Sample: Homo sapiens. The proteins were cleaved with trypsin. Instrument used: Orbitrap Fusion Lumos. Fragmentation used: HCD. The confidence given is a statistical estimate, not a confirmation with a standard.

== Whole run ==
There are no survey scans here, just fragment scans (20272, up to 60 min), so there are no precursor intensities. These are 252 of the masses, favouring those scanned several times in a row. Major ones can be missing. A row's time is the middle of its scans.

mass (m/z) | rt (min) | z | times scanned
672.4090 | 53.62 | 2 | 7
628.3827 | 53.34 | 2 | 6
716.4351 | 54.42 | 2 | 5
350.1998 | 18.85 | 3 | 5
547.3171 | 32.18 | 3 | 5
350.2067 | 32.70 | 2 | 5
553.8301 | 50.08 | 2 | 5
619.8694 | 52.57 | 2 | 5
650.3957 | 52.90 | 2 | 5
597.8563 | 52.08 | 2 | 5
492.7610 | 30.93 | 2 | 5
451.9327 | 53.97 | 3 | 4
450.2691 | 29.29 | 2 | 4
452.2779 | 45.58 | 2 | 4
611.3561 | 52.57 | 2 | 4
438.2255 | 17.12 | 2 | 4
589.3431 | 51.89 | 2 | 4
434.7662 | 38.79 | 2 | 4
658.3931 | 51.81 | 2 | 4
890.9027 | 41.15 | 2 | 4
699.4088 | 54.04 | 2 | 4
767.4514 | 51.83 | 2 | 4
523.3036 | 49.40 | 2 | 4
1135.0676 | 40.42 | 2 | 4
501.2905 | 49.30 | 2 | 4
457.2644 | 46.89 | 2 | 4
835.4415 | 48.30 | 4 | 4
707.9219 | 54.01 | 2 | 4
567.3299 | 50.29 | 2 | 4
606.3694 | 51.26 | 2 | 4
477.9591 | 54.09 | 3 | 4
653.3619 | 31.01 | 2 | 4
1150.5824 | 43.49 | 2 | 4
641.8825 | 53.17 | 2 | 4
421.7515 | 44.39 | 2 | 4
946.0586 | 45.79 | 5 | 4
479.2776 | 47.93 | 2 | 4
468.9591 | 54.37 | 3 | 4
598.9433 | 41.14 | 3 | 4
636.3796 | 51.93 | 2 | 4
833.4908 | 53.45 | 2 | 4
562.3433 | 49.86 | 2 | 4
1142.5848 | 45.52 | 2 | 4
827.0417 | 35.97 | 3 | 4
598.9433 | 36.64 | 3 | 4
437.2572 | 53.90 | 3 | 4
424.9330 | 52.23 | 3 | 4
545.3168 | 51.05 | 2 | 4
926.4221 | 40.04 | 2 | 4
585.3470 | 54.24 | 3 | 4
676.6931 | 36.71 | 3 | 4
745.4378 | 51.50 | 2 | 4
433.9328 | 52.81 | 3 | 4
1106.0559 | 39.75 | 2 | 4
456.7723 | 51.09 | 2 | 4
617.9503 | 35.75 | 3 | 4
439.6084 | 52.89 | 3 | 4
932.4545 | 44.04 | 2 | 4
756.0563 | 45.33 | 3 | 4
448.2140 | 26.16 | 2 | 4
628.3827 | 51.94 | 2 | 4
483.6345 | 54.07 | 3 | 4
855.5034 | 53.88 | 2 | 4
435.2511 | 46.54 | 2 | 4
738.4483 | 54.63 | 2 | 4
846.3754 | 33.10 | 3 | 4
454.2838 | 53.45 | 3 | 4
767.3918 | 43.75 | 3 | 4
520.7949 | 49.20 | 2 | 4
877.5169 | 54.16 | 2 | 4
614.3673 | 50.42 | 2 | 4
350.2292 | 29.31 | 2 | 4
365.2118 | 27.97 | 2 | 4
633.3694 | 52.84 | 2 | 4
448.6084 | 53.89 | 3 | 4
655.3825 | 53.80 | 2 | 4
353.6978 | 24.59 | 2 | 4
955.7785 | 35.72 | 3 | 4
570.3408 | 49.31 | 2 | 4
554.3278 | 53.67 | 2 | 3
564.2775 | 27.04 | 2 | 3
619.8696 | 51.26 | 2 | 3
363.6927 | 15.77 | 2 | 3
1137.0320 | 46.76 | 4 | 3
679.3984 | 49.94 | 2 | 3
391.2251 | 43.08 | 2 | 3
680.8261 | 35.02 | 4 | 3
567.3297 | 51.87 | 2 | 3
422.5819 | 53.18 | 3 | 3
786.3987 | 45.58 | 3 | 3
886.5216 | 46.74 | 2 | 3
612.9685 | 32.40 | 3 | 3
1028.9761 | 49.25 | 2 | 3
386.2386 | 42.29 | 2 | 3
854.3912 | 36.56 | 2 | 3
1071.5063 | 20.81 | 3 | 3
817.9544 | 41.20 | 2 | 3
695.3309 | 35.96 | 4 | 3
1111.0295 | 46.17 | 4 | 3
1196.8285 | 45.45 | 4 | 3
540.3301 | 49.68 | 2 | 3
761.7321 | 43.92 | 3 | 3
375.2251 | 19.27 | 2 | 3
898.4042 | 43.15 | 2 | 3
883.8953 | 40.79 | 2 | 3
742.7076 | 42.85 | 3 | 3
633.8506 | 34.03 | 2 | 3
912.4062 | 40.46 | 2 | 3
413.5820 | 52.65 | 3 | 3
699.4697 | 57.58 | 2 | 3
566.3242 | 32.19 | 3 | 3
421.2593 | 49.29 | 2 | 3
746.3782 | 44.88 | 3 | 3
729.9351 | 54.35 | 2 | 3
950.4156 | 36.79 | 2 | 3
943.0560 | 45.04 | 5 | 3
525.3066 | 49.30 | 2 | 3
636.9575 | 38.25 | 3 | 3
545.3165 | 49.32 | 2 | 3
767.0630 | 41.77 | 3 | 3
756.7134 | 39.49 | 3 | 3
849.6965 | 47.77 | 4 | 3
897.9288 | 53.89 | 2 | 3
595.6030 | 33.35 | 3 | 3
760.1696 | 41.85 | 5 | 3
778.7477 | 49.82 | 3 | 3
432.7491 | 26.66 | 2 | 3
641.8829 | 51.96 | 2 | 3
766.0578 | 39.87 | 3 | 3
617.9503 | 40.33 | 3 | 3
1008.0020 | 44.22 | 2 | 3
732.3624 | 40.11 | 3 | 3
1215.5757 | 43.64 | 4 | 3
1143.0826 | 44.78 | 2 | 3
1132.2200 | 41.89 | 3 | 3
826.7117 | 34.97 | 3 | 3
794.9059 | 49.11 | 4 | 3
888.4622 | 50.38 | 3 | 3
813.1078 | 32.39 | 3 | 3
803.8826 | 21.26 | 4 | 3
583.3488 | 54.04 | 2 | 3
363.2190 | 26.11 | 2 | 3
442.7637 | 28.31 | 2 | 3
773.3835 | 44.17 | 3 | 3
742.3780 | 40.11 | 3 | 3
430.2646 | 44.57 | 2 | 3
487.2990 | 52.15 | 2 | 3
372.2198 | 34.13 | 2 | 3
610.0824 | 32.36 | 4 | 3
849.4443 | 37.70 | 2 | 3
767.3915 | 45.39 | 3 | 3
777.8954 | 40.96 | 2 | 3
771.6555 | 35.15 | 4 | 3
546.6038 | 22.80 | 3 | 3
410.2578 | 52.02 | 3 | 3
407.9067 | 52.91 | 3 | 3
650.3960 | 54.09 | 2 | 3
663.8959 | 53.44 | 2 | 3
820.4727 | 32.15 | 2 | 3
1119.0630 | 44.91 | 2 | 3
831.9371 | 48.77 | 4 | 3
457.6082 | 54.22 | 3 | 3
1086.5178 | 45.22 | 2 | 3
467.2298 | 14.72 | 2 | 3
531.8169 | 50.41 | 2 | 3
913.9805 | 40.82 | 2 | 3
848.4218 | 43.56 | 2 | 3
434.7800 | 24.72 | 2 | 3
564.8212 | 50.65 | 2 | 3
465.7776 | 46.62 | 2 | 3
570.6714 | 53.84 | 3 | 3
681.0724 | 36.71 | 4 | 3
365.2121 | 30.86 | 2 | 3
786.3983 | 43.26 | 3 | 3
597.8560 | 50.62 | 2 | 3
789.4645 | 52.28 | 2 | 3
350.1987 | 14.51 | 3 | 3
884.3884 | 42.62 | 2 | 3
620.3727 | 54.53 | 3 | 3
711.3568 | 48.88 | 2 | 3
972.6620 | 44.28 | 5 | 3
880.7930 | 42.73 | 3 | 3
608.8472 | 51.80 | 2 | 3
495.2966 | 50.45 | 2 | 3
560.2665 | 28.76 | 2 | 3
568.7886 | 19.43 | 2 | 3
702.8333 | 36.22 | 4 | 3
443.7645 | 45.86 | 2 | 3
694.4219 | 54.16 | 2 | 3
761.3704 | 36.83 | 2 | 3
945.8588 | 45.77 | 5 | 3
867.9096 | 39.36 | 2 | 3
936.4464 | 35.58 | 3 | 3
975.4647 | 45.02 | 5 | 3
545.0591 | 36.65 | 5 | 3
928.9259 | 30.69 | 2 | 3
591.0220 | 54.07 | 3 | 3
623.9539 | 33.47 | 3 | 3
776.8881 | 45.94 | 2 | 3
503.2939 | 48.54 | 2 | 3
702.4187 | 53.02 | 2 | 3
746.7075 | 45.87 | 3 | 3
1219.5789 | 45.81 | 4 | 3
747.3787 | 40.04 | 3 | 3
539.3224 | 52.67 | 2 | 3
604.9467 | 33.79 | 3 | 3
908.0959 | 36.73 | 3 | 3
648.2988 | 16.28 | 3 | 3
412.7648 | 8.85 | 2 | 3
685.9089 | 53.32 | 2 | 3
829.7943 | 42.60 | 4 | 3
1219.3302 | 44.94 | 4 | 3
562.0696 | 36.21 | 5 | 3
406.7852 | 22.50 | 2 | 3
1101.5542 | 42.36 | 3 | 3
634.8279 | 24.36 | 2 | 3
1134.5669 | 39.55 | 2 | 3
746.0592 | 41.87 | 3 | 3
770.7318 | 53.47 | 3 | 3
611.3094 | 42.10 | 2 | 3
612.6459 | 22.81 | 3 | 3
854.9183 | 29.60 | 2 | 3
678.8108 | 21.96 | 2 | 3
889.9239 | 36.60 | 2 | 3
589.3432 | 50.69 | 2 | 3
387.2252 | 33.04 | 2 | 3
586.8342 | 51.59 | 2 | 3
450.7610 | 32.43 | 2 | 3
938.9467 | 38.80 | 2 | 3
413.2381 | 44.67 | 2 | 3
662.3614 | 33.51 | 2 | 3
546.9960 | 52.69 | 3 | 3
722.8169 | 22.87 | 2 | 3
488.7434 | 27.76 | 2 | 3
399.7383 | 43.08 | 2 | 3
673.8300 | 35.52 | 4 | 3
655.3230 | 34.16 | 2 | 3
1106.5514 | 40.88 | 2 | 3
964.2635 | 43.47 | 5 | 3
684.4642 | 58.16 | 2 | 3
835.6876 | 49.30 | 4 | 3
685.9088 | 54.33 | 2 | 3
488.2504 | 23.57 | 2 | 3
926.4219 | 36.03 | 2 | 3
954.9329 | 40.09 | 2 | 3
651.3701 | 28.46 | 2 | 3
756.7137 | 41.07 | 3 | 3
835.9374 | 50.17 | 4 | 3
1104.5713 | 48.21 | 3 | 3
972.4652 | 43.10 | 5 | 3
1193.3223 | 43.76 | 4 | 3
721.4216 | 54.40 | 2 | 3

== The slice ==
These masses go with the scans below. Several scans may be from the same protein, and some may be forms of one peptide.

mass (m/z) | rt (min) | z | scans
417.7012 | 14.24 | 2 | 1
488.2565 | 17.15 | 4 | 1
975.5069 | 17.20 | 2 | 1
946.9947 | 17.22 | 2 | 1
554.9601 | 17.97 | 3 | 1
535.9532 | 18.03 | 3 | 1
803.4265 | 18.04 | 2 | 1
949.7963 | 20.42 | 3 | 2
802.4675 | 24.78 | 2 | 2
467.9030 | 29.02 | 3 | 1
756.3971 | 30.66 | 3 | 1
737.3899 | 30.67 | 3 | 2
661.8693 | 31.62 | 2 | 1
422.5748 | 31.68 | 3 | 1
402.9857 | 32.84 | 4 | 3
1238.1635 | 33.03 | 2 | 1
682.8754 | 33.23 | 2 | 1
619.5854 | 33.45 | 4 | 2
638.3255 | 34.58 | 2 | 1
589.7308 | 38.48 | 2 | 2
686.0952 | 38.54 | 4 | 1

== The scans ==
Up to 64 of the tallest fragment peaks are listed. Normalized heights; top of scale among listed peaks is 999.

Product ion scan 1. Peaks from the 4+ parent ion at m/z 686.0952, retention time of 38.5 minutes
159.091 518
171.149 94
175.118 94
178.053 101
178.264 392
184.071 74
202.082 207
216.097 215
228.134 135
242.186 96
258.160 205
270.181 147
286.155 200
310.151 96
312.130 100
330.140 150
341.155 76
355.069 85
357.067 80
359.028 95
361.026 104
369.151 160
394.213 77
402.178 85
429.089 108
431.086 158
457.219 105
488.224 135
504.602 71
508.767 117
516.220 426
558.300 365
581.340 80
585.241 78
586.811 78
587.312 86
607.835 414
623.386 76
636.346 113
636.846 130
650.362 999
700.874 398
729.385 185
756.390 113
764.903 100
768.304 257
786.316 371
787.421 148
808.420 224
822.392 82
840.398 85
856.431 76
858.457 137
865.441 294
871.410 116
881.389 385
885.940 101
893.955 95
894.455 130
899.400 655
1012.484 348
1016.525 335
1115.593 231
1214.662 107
Proposed peptide: no confident match

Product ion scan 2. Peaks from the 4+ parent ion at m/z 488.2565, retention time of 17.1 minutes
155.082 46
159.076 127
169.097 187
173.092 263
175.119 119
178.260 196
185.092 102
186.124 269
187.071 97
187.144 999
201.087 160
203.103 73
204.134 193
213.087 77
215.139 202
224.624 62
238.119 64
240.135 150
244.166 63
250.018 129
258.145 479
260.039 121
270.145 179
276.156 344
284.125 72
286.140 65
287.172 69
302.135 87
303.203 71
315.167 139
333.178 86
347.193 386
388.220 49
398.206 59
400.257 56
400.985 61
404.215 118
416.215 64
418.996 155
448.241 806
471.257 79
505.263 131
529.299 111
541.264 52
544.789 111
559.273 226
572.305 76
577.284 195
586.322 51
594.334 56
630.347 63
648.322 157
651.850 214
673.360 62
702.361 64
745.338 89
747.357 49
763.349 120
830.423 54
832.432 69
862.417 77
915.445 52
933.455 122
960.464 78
Proposed peptide: TLKGETTTK(cam)AVDAETAEK
Estimated probability: 0.70
Protein: Immunoglobulin G-binding protein G (spg, P06654, Streptococcus sp.), a common contaminant, if the peptide is right
Ion assignments: 187.144 is a2+, 448.241 is y4+, 258.145 is y2-H2O+, 347.193 is y3+, 276.156 is y2+, 186.124 is internal KG, 173.092 is internal TA, 559.273 is y5-H2O+, 651.850 is b12++, 215.139 is b2+, 577.284 is y5+, 201.087 is internal AE, 648.322 is y6+, 315.167 is internal KGE, 159.076 is internal GE-CO, 933.455 is y9+, 763.349 is y7+, 529.299 is b5+, 185.092 is internal TT-H2O, 187.071 is internal GE, 745.338 is y7-H2O+, 302.135 is internal AET, 471.257 is internal K(cam)AVD, 862.417 is y8+, 203.103 is internal TT, 284.125 is internal AET-H2O, 287.172 is internal TK(cam), 286.140 is internal AVD, 416.215 is internal KGET, 702.361 is y13-H2O++, 630.347 is b6+, 224.624 is y4++, 400.257 is b4+, 594.334 is b11++, 915.445 is y9-H2O+, 388.220 is internal TTK(cam), 155.082 is internal TA-H2O

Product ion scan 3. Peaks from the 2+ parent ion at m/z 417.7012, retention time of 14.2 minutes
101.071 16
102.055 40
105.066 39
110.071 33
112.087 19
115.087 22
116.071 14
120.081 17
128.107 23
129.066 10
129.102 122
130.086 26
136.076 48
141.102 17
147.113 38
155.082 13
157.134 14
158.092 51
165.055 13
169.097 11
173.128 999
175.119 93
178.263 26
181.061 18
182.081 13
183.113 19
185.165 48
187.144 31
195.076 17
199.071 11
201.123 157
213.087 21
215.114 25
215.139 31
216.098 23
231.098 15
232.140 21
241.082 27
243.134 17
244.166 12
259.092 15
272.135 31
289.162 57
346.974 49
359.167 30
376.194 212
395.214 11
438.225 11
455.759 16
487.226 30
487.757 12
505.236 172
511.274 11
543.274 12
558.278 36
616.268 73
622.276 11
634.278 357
Proposed peptide: SLEENSR
Estimated probability: 0.90
Other contenders: SLEESNR [0.05]
The peaks leave doubt about the order of one residue pair.
Protein: Centrosomal protein of 72 kDa (CEP72, Q9P209)
Ion assignments (first sequence): 173.128 is a2+, 634.278 is y5+, 376.194 is y3+, 505.236 is y4+, 201.123 is b2+, 175.119 is y1+, 616.268 is y5-H2O+, 158.092 is y1-NH3+, 102.055 is E immonium, 215.139 is internal LE-CO, 487.226 is y4-H2O+, 359.167 is y3-NH3+, 241.082 is internal EE-H2O, 112.087 is R-NH3 immonium, 183.113 is b2-H2O+, 243.134 is internal LE, 259.092 is internal EE, 231.098 is internal EE-CO

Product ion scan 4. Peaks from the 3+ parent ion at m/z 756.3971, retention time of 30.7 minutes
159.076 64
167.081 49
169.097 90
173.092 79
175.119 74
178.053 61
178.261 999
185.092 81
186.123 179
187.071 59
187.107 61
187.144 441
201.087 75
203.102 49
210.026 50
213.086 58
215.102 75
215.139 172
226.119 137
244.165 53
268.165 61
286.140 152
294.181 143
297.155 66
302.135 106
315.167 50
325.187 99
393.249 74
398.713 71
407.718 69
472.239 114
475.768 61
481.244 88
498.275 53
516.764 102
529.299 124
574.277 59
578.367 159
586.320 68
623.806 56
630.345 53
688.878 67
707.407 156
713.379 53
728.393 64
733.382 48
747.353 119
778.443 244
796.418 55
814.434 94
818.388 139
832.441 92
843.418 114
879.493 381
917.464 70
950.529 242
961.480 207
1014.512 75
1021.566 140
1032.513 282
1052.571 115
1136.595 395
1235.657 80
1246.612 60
Proposed peptide: TLKGETTTEAVDAATAEK(cam)VFK
Estimated probability: 0.90
Protein: Immunoglobulin G-binding protein G (spg, P06654, Streptococcus sp.), a common contaminant
Ion assignments: 187.144 is a2+, 1136.595 is y10+, 879.493 is y7+, 1032.513 is b10+, 778.443 is y6+, 950.529 is y8+, 961.480 is b9+, 186.123 is internal KG, 215.139 is b2+, 578.367 is y4+, 707.407 is y5+, 286.140 is internal AVD, 294.181 is y2+, 1021.566 is y9+, 529.299 is b5+, 472.239 is b9-H2O++, 302.135 is internal TEA, 516.764 is b10++, 814.434 is b8-H2O+, 832.441 is b8+, 481.244 is b9++, 185.092 is internal TT-H2O, 1235.657 is y11+, 173.092 is internal AT, 215.102 is internal VD, 1014.512 is b10-H2O+, 201.087 is internal EA, 393.249 is y3+, 407.718 is b8-H2O++, 297.155 is internal EK(cam)-H2O, 159.076 is internal GE-CO, 187.107 is internal VD-CO, 475.768 is y8++, 1246.612 is b12+, 187.071 is internal GE, 623.806 is b12++, 713.379 is b7-H2O+, 630.345 is b6+, 315.167 is internal EK(cam), 203.102 is internal TT

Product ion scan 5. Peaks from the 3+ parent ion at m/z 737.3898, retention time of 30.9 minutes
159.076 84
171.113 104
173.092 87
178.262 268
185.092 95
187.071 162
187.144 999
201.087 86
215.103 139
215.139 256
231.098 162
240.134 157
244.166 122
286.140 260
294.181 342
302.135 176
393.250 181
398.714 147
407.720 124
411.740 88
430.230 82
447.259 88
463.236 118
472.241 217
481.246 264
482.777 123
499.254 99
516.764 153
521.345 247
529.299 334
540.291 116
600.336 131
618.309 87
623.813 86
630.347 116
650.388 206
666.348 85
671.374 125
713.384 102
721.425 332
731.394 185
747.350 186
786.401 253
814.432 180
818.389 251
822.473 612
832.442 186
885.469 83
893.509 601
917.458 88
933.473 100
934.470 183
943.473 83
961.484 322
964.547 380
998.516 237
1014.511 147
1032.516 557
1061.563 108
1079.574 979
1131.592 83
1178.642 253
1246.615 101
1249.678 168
Against scan 4, the neutral mass is about 57.02 Da lighter. Shared peaks include that scan's b9+, b9++, b10+, b10++, b12+, b12++, y2+ and y3+. Moved by the same mass: that scan's y4+ to 521.345, y5+ to 650.388, y6+ to 721.425, y7+ to 822.473, y8+ to 893.509.
Proposed peptide: TLKGETTTEAVDAATAEKVFK
Estimated probability: 0.99
Protein: Immunoglobulin G-binding protein G (spg, P06654, Streptococcus sp.), a common contaminant
Ion assignments: 187.144 is a2+, 1079.574 is y10+, 822.473 is y7+, 893.509 is y8+, 1032.516 is b10+, 964.547 is y9+, 294.181 is y2+, 529.299 is b5+, 721.425 is y6+, 961.484 is b9+, 481.246 is b9++, 286.140 is internal AVD, 215.139 is b2+, 1178.642 is y11+, 521.345 is y4+, 998.516 is y19++, 472.241 is b9-H2O++, 650.388 is y5+, 832.442 is b8+, 731.394 is b7+, 934.470 is y18++, 393.250 is y3+, 814.432 is b8-H2O+, 302.135 is internal TEA, 1249.678 is y12+, 231.098 is internal ET, 187.071 is internal GE, 516.764 is b10++, 1014.511 is b10-H2O+, 215.103 is internal VD, 407.720 is b8-H2O++, 482.777 is y9++, 630.347 is b6+, 540.291 is y10++, 1061.563 is y10-H2O+, 171.113 is internal AV, 713.384 is b7-H2O+, 1246.615 is b12+, 411.740 is y7++, 447.259 is y8++, 173.092 is internal AT, 201.087 is internal EA, 623.813 is b12++, 159.076 is internal GE-CO, 1131.592 is b11+, 943.473 is b9-H2O+, 430.230 is internal TAEK

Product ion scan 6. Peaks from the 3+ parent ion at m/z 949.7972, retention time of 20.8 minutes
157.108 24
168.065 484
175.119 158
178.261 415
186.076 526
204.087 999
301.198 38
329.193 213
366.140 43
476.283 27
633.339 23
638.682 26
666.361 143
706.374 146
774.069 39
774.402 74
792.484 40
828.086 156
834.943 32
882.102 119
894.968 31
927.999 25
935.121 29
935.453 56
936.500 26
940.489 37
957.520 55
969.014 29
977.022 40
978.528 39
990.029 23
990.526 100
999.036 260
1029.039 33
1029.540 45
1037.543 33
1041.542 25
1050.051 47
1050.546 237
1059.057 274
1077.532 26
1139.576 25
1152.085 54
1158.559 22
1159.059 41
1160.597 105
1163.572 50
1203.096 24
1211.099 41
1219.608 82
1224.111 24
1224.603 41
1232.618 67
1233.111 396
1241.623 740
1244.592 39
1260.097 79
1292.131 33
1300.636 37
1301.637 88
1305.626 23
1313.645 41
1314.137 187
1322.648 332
Proposed peptide: unassigned

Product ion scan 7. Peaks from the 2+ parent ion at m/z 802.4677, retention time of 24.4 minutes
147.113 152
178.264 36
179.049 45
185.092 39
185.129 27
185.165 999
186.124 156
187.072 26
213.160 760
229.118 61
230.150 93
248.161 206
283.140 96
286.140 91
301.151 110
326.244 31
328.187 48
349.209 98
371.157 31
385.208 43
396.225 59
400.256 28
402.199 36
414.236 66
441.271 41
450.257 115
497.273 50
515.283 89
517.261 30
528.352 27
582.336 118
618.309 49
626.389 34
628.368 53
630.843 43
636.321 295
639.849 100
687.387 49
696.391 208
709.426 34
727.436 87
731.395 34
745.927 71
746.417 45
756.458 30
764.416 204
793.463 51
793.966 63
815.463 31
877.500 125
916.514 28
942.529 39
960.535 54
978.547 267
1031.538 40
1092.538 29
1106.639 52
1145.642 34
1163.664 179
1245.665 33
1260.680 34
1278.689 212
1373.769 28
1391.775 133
Proposed peptide: LVIN(deam)GKTLKGETTTK
Estimated probability: 0.99
Protein: Immunoglobulin G-binding protein G (spg, P06654, Streptococcus sp.), a common contaminant
Ion assignments: 185.165 is a2+, 213.160 is b2+, 636.321 is y6+, 978.547 is y9+, 1278.689 is y12+, 696.391 is y13++, 248.161 is y2+, 764.416 is y7+, 1163.664 is y11+, 186.124 is internal GK, 147.113 is y1+, 1391.775 is y13+, 877.500 is y8+, 582.336 is y11++, 450.257 is y4+, 301.151 is internal N(deam)GK, 639.849 is y12++, 349.209 is y3+, 230.150 is y2-H2O+, 286.140 is internal IN(deam)G, 727.436 is b7+, 745.927 is y14++, 414.236 is internal IN(deam)GK, 793.966 is p-H2O++ isotope, 229.118 is internal IN(deam), 960.535 is y9-H2O+, 628.368 is b12++, 1106.639 is y10+, 793.463 is p-H2O++, 687.387 is y13-H2O++, 618.309 is y6-H2O+, 328.187 is internal VIN(deam), 385.208 is internal VIN(deam)G, 630.843 is y12-H2O++, 441.271 is b4+, 402.199 is internal N(deam)GKT, 709.426 is b7-H2O+, 626.389 is b6+, 1260.680 is y12-H2O+, 326.244 is b3+, 400.256 is internal GKTL, 1373.769 is y13-H2O+, 187.072 is internal GE

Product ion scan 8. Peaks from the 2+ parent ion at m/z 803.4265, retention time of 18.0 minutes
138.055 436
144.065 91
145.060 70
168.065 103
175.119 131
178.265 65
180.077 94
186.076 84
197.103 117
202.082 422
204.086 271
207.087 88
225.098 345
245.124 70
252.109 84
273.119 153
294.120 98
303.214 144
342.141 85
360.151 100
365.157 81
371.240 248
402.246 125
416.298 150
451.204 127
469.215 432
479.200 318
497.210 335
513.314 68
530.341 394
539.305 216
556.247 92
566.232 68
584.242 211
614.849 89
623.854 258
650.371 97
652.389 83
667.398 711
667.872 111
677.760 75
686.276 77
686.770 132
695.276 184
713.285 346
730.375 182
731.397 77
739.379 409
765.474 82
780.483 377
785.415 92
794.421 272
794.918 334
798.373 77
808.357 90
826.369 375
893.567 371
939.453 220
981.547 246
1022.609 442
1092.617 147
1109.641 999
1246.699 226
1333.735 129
Proposed peptide: SGGASHSELIHNLRK
Estimated probability: 0.99
Protein: Protein-L-isoaspartate(D-aspartate) O-methyltransferase (PCMT1, P22061)
Ion assignments: 1109.641 is y9+, 667.398 is y5+, 1022.609 is y8+, 469.215 is a6+, 202.082 is b3+, 530.341 is y4+, 780.483 is y6+, 826.369 is b9+, 893.567 is y7+, 713.285 is b8+, 225.098 is internal SH, 497.210 is b6+, 794.918 is p-NH3++, 479.200 is b6-H2O+, 794.421 is p-H2O++, 623.854 is y10++, 1246.699 is y10+, 939.453 is b10+, 584.242 is b7+, 695.276 is b8-H2O+, 730.375 is b14++, 273.119 is b4+, 416.298 is y3+, 1092.617 is y9-NH3+, 303.214 is y2+, 1333.735 is y11+, 197.103 is internal SH-CO, 360.151 is b5+, 650.371 is y5-NH3+, 556.247 is a7+, 808.357 is b9-H2O+, 614.849 is y10-H2O++, 207.087 is internal SH-H2O, 342.141 is b5-H2O+, 252.109 is internal HN, 731.397 is y13++, 798.373 is a9+, 245.124 is a4+, 145.060 is b2+, 566.232 is b7-H2O+, 513.314 is y4-NH3+

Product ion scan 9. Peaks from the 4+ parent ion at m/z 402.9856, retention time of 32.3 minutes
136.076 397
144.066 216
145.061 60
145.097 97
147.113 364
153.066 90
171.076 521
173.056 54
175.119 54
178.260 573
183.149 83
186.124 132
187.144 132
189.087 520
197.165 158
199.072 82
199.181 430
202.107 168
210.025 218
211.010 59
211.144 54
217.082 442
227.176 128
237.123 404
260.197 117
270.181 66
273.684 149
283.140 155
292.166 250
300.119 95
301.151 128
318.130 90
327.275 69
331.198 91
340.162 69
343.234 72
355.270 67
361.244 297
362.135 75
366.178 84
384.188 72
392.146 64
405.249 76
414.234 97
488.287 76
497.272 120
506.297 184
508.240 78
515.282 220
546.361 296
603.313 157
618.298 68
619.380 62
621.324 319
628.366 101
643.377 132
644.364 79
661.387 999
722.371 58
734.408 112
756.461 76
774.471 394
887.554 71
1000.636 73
Proposed peptide: TDTYKLILN(deam)GKTLK
Estimated probability: 0.99
Protein: Immunoglobulin G-binding protein G (spg, P06654, Streptococcus sp.), a common contaminant
Ion assignments: 661.387 is y6+, 189.087 is a2+, 217.082 is b2+, 199.181 is internal LI-CO, 136.076 is Y immonium, 774.471 is y7+, 147.113 is y1+, 361.244 is y3+, 546.361 is y5+, 292.166 is internal YK, 506.297 is internal TYKL, 273.684 is y5++, 186.124 is internal GK, 643.377 is y6-H2O+, 301.151 is internal N(deam)GK, 227.176 is internal LI, 260.197 is y2+, 414.234 is internal LN(deam)GK, 300.119 is b3-H2O+, 331.198 is y6++, 318.130 is b3+, 199.072 is b2-H2O+, 644.364 is y6-NH3+, 508.240 is internal DTYK, 756.461 is y7-H2O+, 405.249 is internal YKL, 1000.636 is y9+, 343.234 is y3-H2O+, 887.554 is y8+, 355.270 is internal KLI, 145.061 is internal N(deam)G-CO, 722.371 is b6+, 173.056 is internal N(deam)G

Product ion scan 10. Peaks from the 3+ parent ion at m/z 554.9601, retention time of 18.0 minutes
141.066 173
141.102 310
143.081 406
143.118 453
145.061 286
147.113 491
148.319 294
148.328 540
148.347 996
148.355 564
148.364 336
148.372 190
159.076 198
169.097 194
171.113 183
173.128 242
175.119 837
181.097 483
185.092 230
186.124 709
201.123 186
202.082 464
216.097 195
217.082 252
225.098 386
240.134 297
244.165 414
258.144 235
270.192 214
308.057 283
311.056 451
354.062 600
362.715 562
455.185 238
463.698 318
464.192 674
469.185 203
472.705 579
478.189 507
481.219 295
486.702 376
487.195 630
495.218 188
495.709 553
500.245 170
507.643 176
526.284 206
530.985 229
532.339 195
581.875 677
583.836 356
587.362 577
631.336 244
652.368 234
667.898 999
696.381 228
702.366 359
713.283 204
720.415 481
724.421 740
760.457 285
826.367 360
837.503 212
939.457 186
Against scan 8, this peptide measures about 57.02 Da heavier. The peaks in common include scan 8's b2+, b3+, b8+, b9+ and b10+. Shifted by that mass, divided by the ion's charge: scan 8's y4+ to 587.362, y5+ to 724.421, y6+ to 837.503, y10++ to 652.368.
Proposed peptide: SGGASHSELIHNLRK(cam)
Estimated probability: 0.65
Protein: Protein-L-isoaspartate(D-aspartate) O-methyltransferase (PCMT1, P22061), if the peptide is right
Ion assignments: 724.421 is y5+, 186.124 is y1-H2O+, 587.362 is y4+, 362.715 is y5++, 202.082 is b3+, 826.367 is b9+, 583.836 is y9++, 145.061 is b2+, 652.368 is y10++, 837.503 is y6+, 713.283 is b8+, 939.457 is b10+

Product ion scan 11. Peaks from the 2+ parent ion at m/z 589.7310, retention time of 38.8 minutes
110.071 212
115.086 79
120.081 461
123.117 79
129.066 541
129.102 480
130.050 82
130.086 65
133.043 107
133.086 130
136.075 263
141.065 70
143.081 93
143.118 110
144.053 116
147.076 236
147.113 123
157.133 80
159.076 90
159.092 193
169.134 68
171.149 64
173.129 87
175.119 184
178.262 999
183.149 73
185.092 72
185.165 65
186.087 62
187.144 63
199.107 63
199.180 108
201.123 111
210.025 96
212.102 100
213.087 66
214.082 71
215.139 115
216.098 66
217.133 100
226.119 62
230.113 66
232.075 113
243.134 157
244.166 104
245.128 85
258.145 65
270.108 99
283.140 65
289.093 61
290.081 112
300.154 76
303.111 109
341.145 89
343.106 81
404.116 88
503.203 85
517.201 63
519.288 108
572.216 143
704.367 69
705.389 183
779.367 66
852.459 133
Proposed peptide: unassigned

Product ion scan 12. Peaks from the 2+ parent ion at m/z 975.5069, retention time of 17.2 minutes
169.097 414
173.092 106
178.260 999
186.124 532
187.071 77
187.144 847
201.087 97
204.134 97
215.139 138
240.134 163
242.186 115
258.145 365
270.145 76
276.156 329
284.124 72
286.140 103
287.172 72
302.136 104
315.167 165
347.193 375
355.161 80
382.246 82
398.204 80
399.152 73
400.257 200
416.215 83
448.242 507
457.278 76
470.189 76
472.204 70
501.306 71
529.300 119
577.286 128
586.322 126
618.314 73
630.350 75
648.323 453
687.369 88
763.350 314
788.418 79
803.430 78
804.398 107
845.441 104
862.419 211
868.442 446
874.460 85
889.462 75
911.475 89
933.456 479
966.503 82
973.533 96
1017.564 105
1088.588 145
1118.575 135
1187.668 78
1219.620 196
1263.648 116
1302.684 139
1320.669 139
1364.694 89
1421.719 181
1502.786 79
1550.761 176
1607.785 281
Proposed peptide: TLKGETTTK(cam)AVDAETAEK
Estimated probability: 0.75
Protein: Immunoglobulin G-binding protein G (spg, P06654, Streptococcus sp.), a common contaminant, if the peptide is right
Ion assignments: 187.144 is a2+, 186.124 is internal KG, 448.242 is y4+, 933.456 is y9+, 648.323 is y6+, 868.442 is y16++, 347.193 is y3+, 258.145 is y2-H2O+, 276.156 is y2+, 763.350 is y7+, 1607.785 is y15+, 862.419 is y8+, 400.257 is b4+, 1219.620 is y11+, 1421.719 is y13+, 1550.761 is y14+, 315.167 is internal KGE, 1320.669 is y12+, 1302.684 is b12+, 215.139 is b2+, 1118.575 is y10+, 577.286 is y5+, 529.300 is b5+, 242.186 is internal LK, 804.398 is y15++, 173.092 is internal TA, 1017.564 is b9+, 302.136 is internal AET, 286.140 is internal AVD, 201.087 is internal AE, 687.369 is b13++, 416.215 is internal KGET, 382.246 is b4-H2O+, 966.503 is p-H2O++, 1502.786 is b14+, 1187.668 is b11+, 187.071 is internal GE, 457.278 is internal TK(cam)AV, 630.350 is b6+, 284.124 is internal AET-H2O, 287.172 is internal TK(cam), 501.306 is a5+

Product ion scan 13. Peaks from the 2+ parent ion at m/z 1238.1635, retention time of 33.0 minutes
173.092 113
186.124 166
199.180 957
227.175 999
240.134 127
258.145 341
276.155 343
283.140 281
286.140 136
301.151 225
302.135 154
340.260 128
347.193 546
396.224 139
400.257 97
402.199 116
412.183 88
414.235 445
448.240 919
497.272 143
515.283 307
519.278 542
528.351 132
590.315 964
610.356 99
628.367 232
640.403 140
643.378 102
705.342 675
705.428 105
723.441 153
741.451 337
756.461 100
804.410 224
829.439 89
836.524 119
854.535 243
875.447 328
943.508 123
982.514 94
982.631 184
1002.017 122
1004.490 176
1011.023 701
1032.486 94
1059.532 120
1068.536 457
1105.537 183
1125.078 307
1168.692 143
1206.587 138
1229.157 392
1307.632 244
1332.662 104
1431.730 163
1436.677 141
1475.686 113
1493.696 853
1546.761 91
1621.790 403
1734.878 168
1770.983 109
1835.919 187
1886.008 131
Proposed peptide: LILN(deam)GKTLKGETTTEAVDAATAEK
Estimated probability: 0.99
Protein: Immunoglobulin G-binding protein G (spg, P06654, Streptococcus sp.), a common contaminant
Ion assignments: 227.175 is b2+, 590.315 is y6+, 199.180 is a2+, 448.240 is y4+, 1493.696 is y15+, 1011.023 is y20++, 705.342 is y7+, 347.193 is y3+, 519.278 is y5+, 1068.536 is y21++, 414.235 is internal LN(deam)GK, 1621.790 is y16+, 1229.157 is p-H2O++, 276.155 is y2+, 258.145 is y2-H2O+, 741.451 is b7+, 875.447 is y9+, 1125.078 is y22++, 1307.632 is y13+, 854.535 is b8+, 301.151 is internal N(deam)GK, 804.410 is y8+, 1835.919 is y18+, 982.631 is b9+, 1105.537 is y11+, 1004.490 is y10+, 1734.878 is y17+, 186.124 is internal GK, 302.135 is internal TEA, 723.441 is b7-H2O+, 1168.692 is b11+, 1436.677 is y14+, 640.403 is b6+, 1206.587 is y12+, 286.140 is internal LN(deam)G, 1886.008 is b18+, 340.260 is b3+, 943.508 is b18++, 1002.017 is y20-H2O++, 1059.532 is y21-H2O++, 836.524 is b8-H2O+, 402.199 is internal N(deam)GKT, 173.092 is internal AT, 1475.686 is y15-H2O+, 1770.983 is b17+, 400.257 is internal GKTL, 982.514 is y19++

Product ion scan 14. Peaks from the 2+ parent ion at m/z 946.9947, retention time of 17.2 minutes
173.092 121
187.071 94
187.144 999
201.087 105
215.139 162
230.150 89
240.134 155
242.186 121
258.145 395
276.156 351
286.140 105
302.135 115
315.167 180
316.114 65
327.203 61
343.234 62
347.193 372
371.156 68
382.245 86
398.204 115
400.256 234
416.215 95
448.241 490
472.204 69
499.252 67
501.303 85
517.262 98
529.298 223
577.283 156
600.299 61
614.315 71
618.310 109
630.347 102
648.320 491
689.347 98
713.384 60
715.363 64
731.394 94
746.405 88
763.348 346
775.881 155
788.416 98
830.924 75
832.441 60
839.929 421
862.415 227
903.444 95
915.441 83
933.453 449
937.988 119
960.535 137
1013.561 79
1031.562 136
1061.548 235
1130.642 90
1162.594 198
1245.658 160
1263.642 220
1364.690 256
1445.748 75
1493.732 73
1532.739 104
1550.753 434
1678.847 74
Proposed peptide: TLKGETTTKAVDAETAEK
Estimated probability: 0.99
Protein: Immunoglobulin G-binding protein G (spg, P06654, Streptococcus sp.), a common contaminant
Ion assignments: 187.144 is a2+, 648.320 is y6+, 448.241 is y4+, 933.453 is y9+, 1550.753 is y15+, 839.929 is y16++, 258.145 is y2-H2O+, 347.193 is y3+, 276.156 is y2+, 763.348 is y7+, 1364.690 is y13+, 1061.548 is y10+, 400.256 is b4+, 862.415 is y8+, 529.298 is b5+, 1263.642 is y12+, 1162.594 is y11+, 315.167 is internal KGE, 215.139 is b2+, 1245.658 is b12+, 577.283 is y5+, 775.881 is y15++, 960.535 is b9+, 173.092 is internal TA, 242.186 is internal LK, 937.988 is p-H2O++, 302.135 is internal AET, 201.087 is internal AE, 286.140 is internal AVD, 1532.739 is y15-H2O+, 630.347 is b6+, 416.215 is internal KGET, 731.394 is b7+, 187.071 is internal GE, 1130.642 is b11+, 230.150 is internal TK, 382.245 is b4-H2O+, 501.303 is a5+, 915.441 is y9-H2O+, 1013.561 is b10-H2O+, 1445.748 is b14+, 830.924 is y16-H2O++, 1678.847 is y16+, 1493.732 is y14+, 316.114 is internal DAE, 343.234 is b3+, 713.384 is b7-H2O+, 832.441 is b8+

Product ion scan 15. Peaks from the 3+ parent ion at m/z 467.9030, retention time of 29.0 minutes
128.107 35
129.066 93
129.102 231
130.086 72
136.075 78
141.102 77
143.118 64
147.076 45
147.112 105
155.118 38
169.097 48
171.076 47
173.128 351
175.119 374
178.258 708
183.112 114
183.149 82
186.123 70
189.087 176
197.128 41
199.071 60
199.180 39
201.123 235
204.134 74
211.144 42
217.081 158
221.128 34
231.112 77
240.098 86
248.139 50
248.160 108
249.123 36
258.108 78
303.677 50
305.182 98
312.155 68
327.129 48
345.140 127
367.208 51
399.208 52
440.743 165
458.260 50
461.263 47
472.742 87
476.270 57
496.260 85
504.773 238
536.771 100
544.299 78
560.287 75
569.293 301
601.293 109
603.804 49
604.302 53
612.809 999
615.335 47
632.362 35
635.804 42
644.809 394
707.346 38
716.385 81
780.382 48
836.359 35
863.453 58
Proposed peptide: ISEQFTAM(ox)FRR
Estimated probability: 0.99
Protein: Tubulin beta-4B chain (TUBB4B, P68371) (or a close relative)
Ion assignments: 612.809 is y10-CH4SO++, 644.809 is y10++, 175.119 is y1+, 173.128 is a2+, 569.293 is y9-CH4SO++, 504.773 is y8-CH4SO++, 201.123 is b2+, 440.743 is y7-CH4SO++, 345.140 is internal SEQ, 183.112 is b2-H2O+, 601.293 is y9++, 536.771 is y8++, 472.742 is y7++, 312.155 is b3-H2O+, 399.208 is y6++, 367.208 is y6-CH4SO++, 780.382 is y6-NH3+, 327.129 is internal SEQ-H2O, 461.263 is y3-NH3+, 635.804 is y10-H2O++, 632.362 is y5-CH4SO+

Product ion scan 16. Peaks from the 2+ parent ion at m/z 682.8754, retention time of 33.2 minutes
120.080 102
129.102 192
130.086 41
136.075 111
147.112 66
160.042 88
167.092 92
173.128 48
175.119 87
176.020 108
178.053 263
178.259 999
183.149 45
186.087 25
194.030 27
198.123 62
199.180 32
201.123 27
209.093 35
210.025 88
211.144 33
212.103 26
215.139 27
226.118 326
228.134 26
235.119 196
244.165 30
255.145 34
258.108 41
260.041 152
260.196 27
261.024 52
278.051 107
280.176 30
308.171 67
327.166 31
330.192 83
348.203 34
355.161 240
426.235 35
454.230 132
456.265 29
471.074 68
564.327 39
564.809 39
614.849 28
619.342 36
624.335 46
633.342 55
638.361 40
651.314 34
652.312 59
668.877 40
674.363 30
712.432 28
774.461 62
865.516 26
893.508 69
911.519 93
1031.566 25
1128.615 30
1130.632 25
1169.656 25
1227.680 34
Proposed peptide: unidentified

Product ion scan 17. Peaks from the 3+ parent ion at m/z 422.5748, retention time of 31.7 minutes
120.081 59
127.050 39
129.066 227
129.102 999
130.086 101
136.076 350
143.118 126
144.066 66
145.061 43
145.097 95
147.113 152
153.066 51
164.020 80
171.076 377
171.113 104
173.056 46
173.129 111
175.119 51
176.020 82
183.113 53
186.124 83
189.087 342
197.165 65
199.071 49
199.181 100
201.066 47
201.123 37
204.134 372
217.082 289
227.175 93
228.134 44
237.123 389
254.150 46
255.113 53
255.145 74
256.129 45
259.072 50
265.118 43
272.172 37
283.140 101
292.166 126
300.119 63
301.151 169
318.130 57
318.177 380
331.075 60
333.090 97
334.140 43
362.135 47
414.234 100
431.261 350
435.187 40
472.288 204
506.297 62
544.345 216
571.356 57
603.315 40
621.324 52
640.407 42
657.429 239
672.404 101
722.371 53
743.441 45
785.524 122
Compared with scan 9, the neutral mass is about 343.21 Da lighter. The peaks in common include scan 9's b2+, b3+, b6+ and y1+. Moved by the same mass: that scan's y6+ to 318.177 (y3+ here), y7+ to 431.261 (y4+ here), y8+ to 544.345 (y5+ here), y9+ to 657.429 (y6+ here).
Proposed peptide: TDTYKLILNGK
Estimated probability: 0.99
Protein: Immunoglobulin G-binding protein G (spg, P06654, Streptococcus sp.), a common contaminant
Ion assignments: 129.102 is y1-H2O+, 237.123 is internal TY-CO, 318.177 is y3+, 204.134 is y2+, 431.261 is y4+, 136.076 is Y immonium, 189.087 is a2+, 217.082 is b2+, 657.429 is y6+, 544.345 is y5+, 301.151 is y3-NH3+, 147.113 is y1+, 292.166 is internal YK, 785.524 is y7+, 130.086 is y1-NH3+, 199.181 is internal LI-CO, 414.234 is y4-NH3+, 227.175 is internal LI, 186.124 is y2-H2O+, 300.119 is b3-H2O+, 506.297 is internal TYKL, 318.130 is b3+, 722.371 is b6+, 199.071 is b2-H2O+, 228.134 is internal LN, 265.118 is internal TY, 640.407 is y6-NH3+
Probably mixed in: VATVSLPR [z=2] - 171.113 is b2+, 175.119 is y1+, 272.172 is y2+, 472.288 is y4+, 571.356 is y5+, 672.404 is y6+, 743.441 is y7+

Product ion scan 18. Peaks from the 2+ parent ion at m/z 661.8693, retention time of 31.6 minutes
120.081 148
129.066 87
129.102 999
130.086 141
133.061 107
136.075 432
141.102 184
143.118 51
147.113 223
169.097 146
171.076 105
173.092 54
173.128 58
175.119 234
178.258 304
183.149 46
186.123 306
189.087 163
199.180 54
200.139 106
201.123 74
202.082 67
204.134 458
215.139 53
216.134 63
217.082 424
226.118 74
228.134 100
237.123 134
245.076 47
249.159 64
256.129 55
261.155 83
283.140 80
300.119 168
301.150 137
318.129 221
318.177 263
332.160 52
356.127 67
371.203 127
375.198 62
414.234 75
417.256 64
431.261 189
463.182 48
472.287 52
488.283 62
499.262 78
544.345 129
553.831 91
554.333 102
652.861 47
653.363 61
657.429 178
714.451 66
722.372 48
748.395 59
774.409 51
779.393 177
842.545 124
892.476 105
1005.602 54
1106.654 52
Compared with scan 17, the neutral mass is about 57.02 Da heavier. The peaks in common include that scan's b2+, b3+, y1+, y2+, y3+, y4+, y5+ and y6+. Shifted by that mass: scan 17's b6+ to 779.393, y7+ to 842.545.
Proposed peptide: TDTYK(cam)LILNGK
Estimated probability: 0.75
Protein: Immunoglobulin G-binding protein G (spg, P06654, Streptococcus sp.), a common contaminant, if the peptide is right
Ion assignments: 129.102 is y1-H2O+, 204.134 is y2+, 136.075 is Y immonium, 217.082 is b2+, 186.123 is y2-H2O+, 318.177 is y3+, 147.113 is y1+, 318.129 is b3+, 431.261 is y4+, 657.429 is y6+, 779.393 is b6+, 300.119 is b3-H2O+, 189.087 is a2+, 130.086 is y1-NH3+, 301.150 is y3-NH3+, 544.345 is y5+, 842.545 is y7+, 200.139 is internal LN-CO, 892.476 is b7+, 554.333 is y9++ isotope, 228.134 is internal LN, 553.831 is y9++, 414.234 is y4-NH3+, 653.363 is p-H2O++ isotope, 1005.602 is y8+, 1106.654 is y9+, 463.182 is b4-H2O+, 652.861 is p-H2O++

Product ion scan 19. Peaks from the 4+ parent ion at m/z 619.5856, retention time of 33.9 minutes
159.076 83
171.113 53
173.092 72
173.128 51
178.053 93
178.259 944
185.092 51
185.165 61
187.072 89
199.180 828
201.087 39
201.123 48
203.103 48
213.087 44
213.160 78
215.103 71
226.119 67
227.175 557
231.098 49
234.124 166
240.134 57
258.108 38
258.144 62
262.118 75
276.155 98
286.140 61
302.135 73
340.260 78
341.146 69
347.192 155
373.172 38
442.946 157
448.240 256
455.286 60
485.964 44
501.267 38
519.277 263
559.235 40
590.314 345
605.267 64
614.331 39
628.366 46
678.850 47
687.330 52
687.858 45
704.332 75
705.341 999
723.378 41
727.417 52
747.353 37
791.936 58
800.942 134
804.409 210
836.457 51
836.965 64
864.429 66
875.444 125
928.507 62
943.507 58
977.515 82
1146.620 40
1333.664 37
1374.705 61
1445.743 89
The same neutral mass as scan 13, in a different charge state. Recurring here: that scan's y2+, y3+, y4+, y5+, y6+, y7+, y8+ and y9+.
Proposed peptide: LILN(deam)GKTLKGETTTEAVDAATAEK
Estimated probability: 0.98
Protein: Immunoglobulin G-binding protein G (spg, P06654, Streptococcus sp.), a common contaminant
Ion assignments: 705.341 is y7+, 199.180 is a2+, 227.175 is b2+, 590.314 is y6+, 519.277 is y5+, 448.240 is y4+, 804.409 is y8+, 347.192 is y3+, 800.942 is b15++, 875.444 is y9+, 276.155 is y2+, 187.072 is internal GE, 159.076 is internal GE-CO, 340.260 is b3+, 302.135 is internal TEA, 173.092 is internal AT, 215.103 is internal VD, 836.965 is b16++ isotope, 258.144 is y2-H2O+, 286.140 is internal LN(deam)G, 455.286 is b4+, 791.936 is b15-H2O++, 943.507 is b18++, 171.113 is internal AV, 687.330 is y7-H2O+, 727.417 is b14-H2O++, 836.457 is b16++, 185.092 is internal TT-H2O, 231.098 is internal ET, 203.103 is internal TT, 213.087 is internal ET-H2O, 201.087 is internal EA, 501.267 is y5-H2O+, 258.108 is internal DAA, 373.172 is internal ATAE, 747.353 is y15++

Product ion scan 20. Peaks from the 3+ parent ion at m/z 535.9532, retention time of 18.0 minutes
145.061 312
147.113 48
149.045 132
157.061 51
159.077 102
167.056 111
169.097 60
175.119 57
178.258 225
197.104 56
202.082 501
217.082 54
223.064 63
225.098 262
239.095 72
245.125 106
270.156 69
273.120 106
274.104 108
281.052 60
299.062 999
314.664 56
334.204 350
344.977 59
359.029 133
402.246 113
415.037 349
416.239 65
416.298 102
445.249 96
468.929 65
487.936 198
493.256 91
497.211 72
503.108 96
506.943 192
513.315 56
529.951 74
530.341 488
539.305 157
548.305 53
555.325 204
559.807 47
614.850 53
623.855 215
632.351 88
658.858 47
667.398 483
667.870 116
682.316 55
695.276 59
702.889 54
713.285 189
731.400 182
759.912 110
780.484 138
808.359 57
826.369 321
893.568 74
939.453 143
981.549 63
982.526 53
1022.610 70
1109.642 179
Same neutral mass as scan 8, in a different charge state and at about the same time. Recurring here: scan 8's y4+, y5+, y6+, y7+, y8+, y9+, y10++ and y13++.
Proposed peptide: SGGASHSELIHNLRK
Estimated probability: 0.99
Protein: Protein-L-isoaspartate(D-aspartate) O-methyltransferase (PCMT1, P22061)
Ion assignments: 202.082 is b3+, 530.341 is y4+, 667.398 is y5+, 334.204 is y5++, 826.369 is b9+, 145.061 is b2+, 225.098 is internal SH, 623.855 is y10++, 555.325 is y9++, 487.936 is y13+++, 506.943 is y14+++, 713.285 is b8+, 731.400 is y13++, 1109.642 is y9+, 939.453 is b10+, 780.484 is y6+, 759.912 is y14++, 273.120 is b4+, 245.125 is a4+, 159.077 is internal AS, 416.298 is y3+, 529.951 is p-H2O+++, 893.568 is y7+, 497.211 is b6+, 1022.610 is y8+, 468.929 is y12+++, 695.276 is b8-H2O+, 808.359 is b9-H2O+, 197.104 is internal SH-CO, 513.315 is y4-NH3+, 702.889 is y12++, 217.082 is internal SE, 614.850 is y10-H2O++, 147.113 is y1+, 658.858 is y11-NH3++

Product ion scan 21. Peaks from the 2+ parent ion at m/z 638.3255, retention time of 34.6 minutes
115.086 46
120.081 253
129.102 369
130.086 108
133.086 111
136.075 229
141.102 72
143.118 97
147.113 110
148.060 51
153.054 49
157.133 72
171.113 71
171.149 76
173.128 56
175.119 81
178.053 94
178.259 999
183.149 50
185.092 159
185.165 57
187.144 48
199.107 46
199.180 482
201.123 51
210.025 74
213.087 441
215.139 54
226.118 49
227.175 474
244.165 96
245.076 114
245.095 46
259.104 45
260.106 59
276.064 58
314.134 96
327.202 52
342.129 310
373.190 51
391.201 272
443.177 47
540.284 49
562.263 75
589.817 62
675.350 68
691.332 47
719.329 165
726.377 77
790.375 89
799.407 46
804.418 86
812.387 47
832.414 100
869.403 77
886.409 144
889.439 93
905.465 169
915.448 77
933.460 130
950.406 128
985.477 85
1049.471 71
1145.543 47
Proposed peptide: LLVC(cam)DLGNPM(ox)K
Estimated probability: 0.99
Protein: Integrin alpha-5 (ITGA5, P08648)
Ion assignments: 199.180 is a2+, 227.175 is b2+, 129.102 is y1-H2O+, 391.201 is y3+, 886.409 is y8-CH4SO+, 950.406 is y8+, 147.113 is y1+, 130.086 is y1-NH3+, 790.375 is y7+, 985.477 is y9-CH4SO+, 726.377 is y7-CH4SO+, 562.263 is y5+, 1049.471 is y9+, 675.350 is y6+, 327.202 is y3-CH4SO+, 373.190 is y3-H2O+

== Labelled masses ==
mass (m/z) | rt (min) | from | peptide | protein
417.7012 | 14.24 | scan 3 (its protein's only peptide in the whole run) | SLEENSR | CEP72 (rests on one peptide)
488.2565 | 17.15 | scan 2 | TLKGETTTK(cam)AVDAETAEK (uncertain) | spg of Streptococcus sp., a contaminant, if the peptide is right
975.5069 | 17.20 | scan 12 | TLKGETTTK(cam)AVDAETAEK (uncertain) | spg of Streptococcus sp., a contaminant, if the peptide is right
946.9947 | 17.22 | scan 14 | TLKGETTTKAVDAETAEK | spg of Streptococcus sp., a contaminant
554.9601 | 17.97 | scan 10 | SGGASHSELIHNLRK(cam) (uncertain) | PCMT1, if the peptide is right
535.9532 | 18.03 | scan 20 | SGGASHSELIHNLRK | PCMT1
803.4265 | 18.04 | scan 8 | SGGASHSELIHNLRK | PCMT1
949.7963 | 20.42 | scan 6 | no label | -
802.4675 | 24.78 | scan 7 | LVIN(deam)GKTLKGETTTK | spg of Streptococcus sp., a contaminant
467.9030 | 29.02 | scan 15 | ISEQFTAM(ox)FRR | TUBB4B (or a close relative)
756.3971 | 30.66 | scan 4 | TLKGETTTEAVDAATAEK(cam)VFK | spg of Streptococcus sp., a contaminant
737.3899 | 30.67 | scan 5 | TLKGETTTEAVDAATAEKVFK | spg of Streptococcus sp., a contaminant
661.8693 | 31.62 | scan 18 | TDTYK(cam)LILNGK (uncertain) | spg of Streptococcus sp., a contaminant, if the peptide is right
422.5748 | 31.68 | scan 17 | TDTYKLILNGK | spg of Streptococcus sp., a contaminant
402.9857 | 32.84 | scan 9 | TDTYKLILN(deam)GKTLK | spg of Streptococcus sp., a contaminant
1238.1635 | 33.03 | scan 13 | LILN(deam)GKTLKGETTTEAVDAATAEK | spg of Streptococcus sp., a contaminant
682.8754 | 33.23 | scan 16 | no label | -
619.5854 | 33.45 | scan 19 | LILN(deam)GKTLKGETTTEAVDAATAEK | spg of Streptococcus sp., a contaminant
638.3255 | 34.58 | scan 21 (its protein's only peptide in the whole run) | LLVC(cam)DLGNPM(ox)K | ITGA5 (rests on one peptide)
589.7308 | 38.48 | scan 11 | no label | -
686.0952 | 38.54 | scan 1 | no label | -

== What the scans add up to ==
- Scans 4, 5, 7, 9, 13, 14, 17 and 19: 6 peptides of Immunoglobulin G-binding protein G (spg, P06654, Streptococcus sp.), a common contaminant. These scans cover residues 226-257 and 301-324 of its 448 residues. Scans 2, 12 and 18 may belong here too.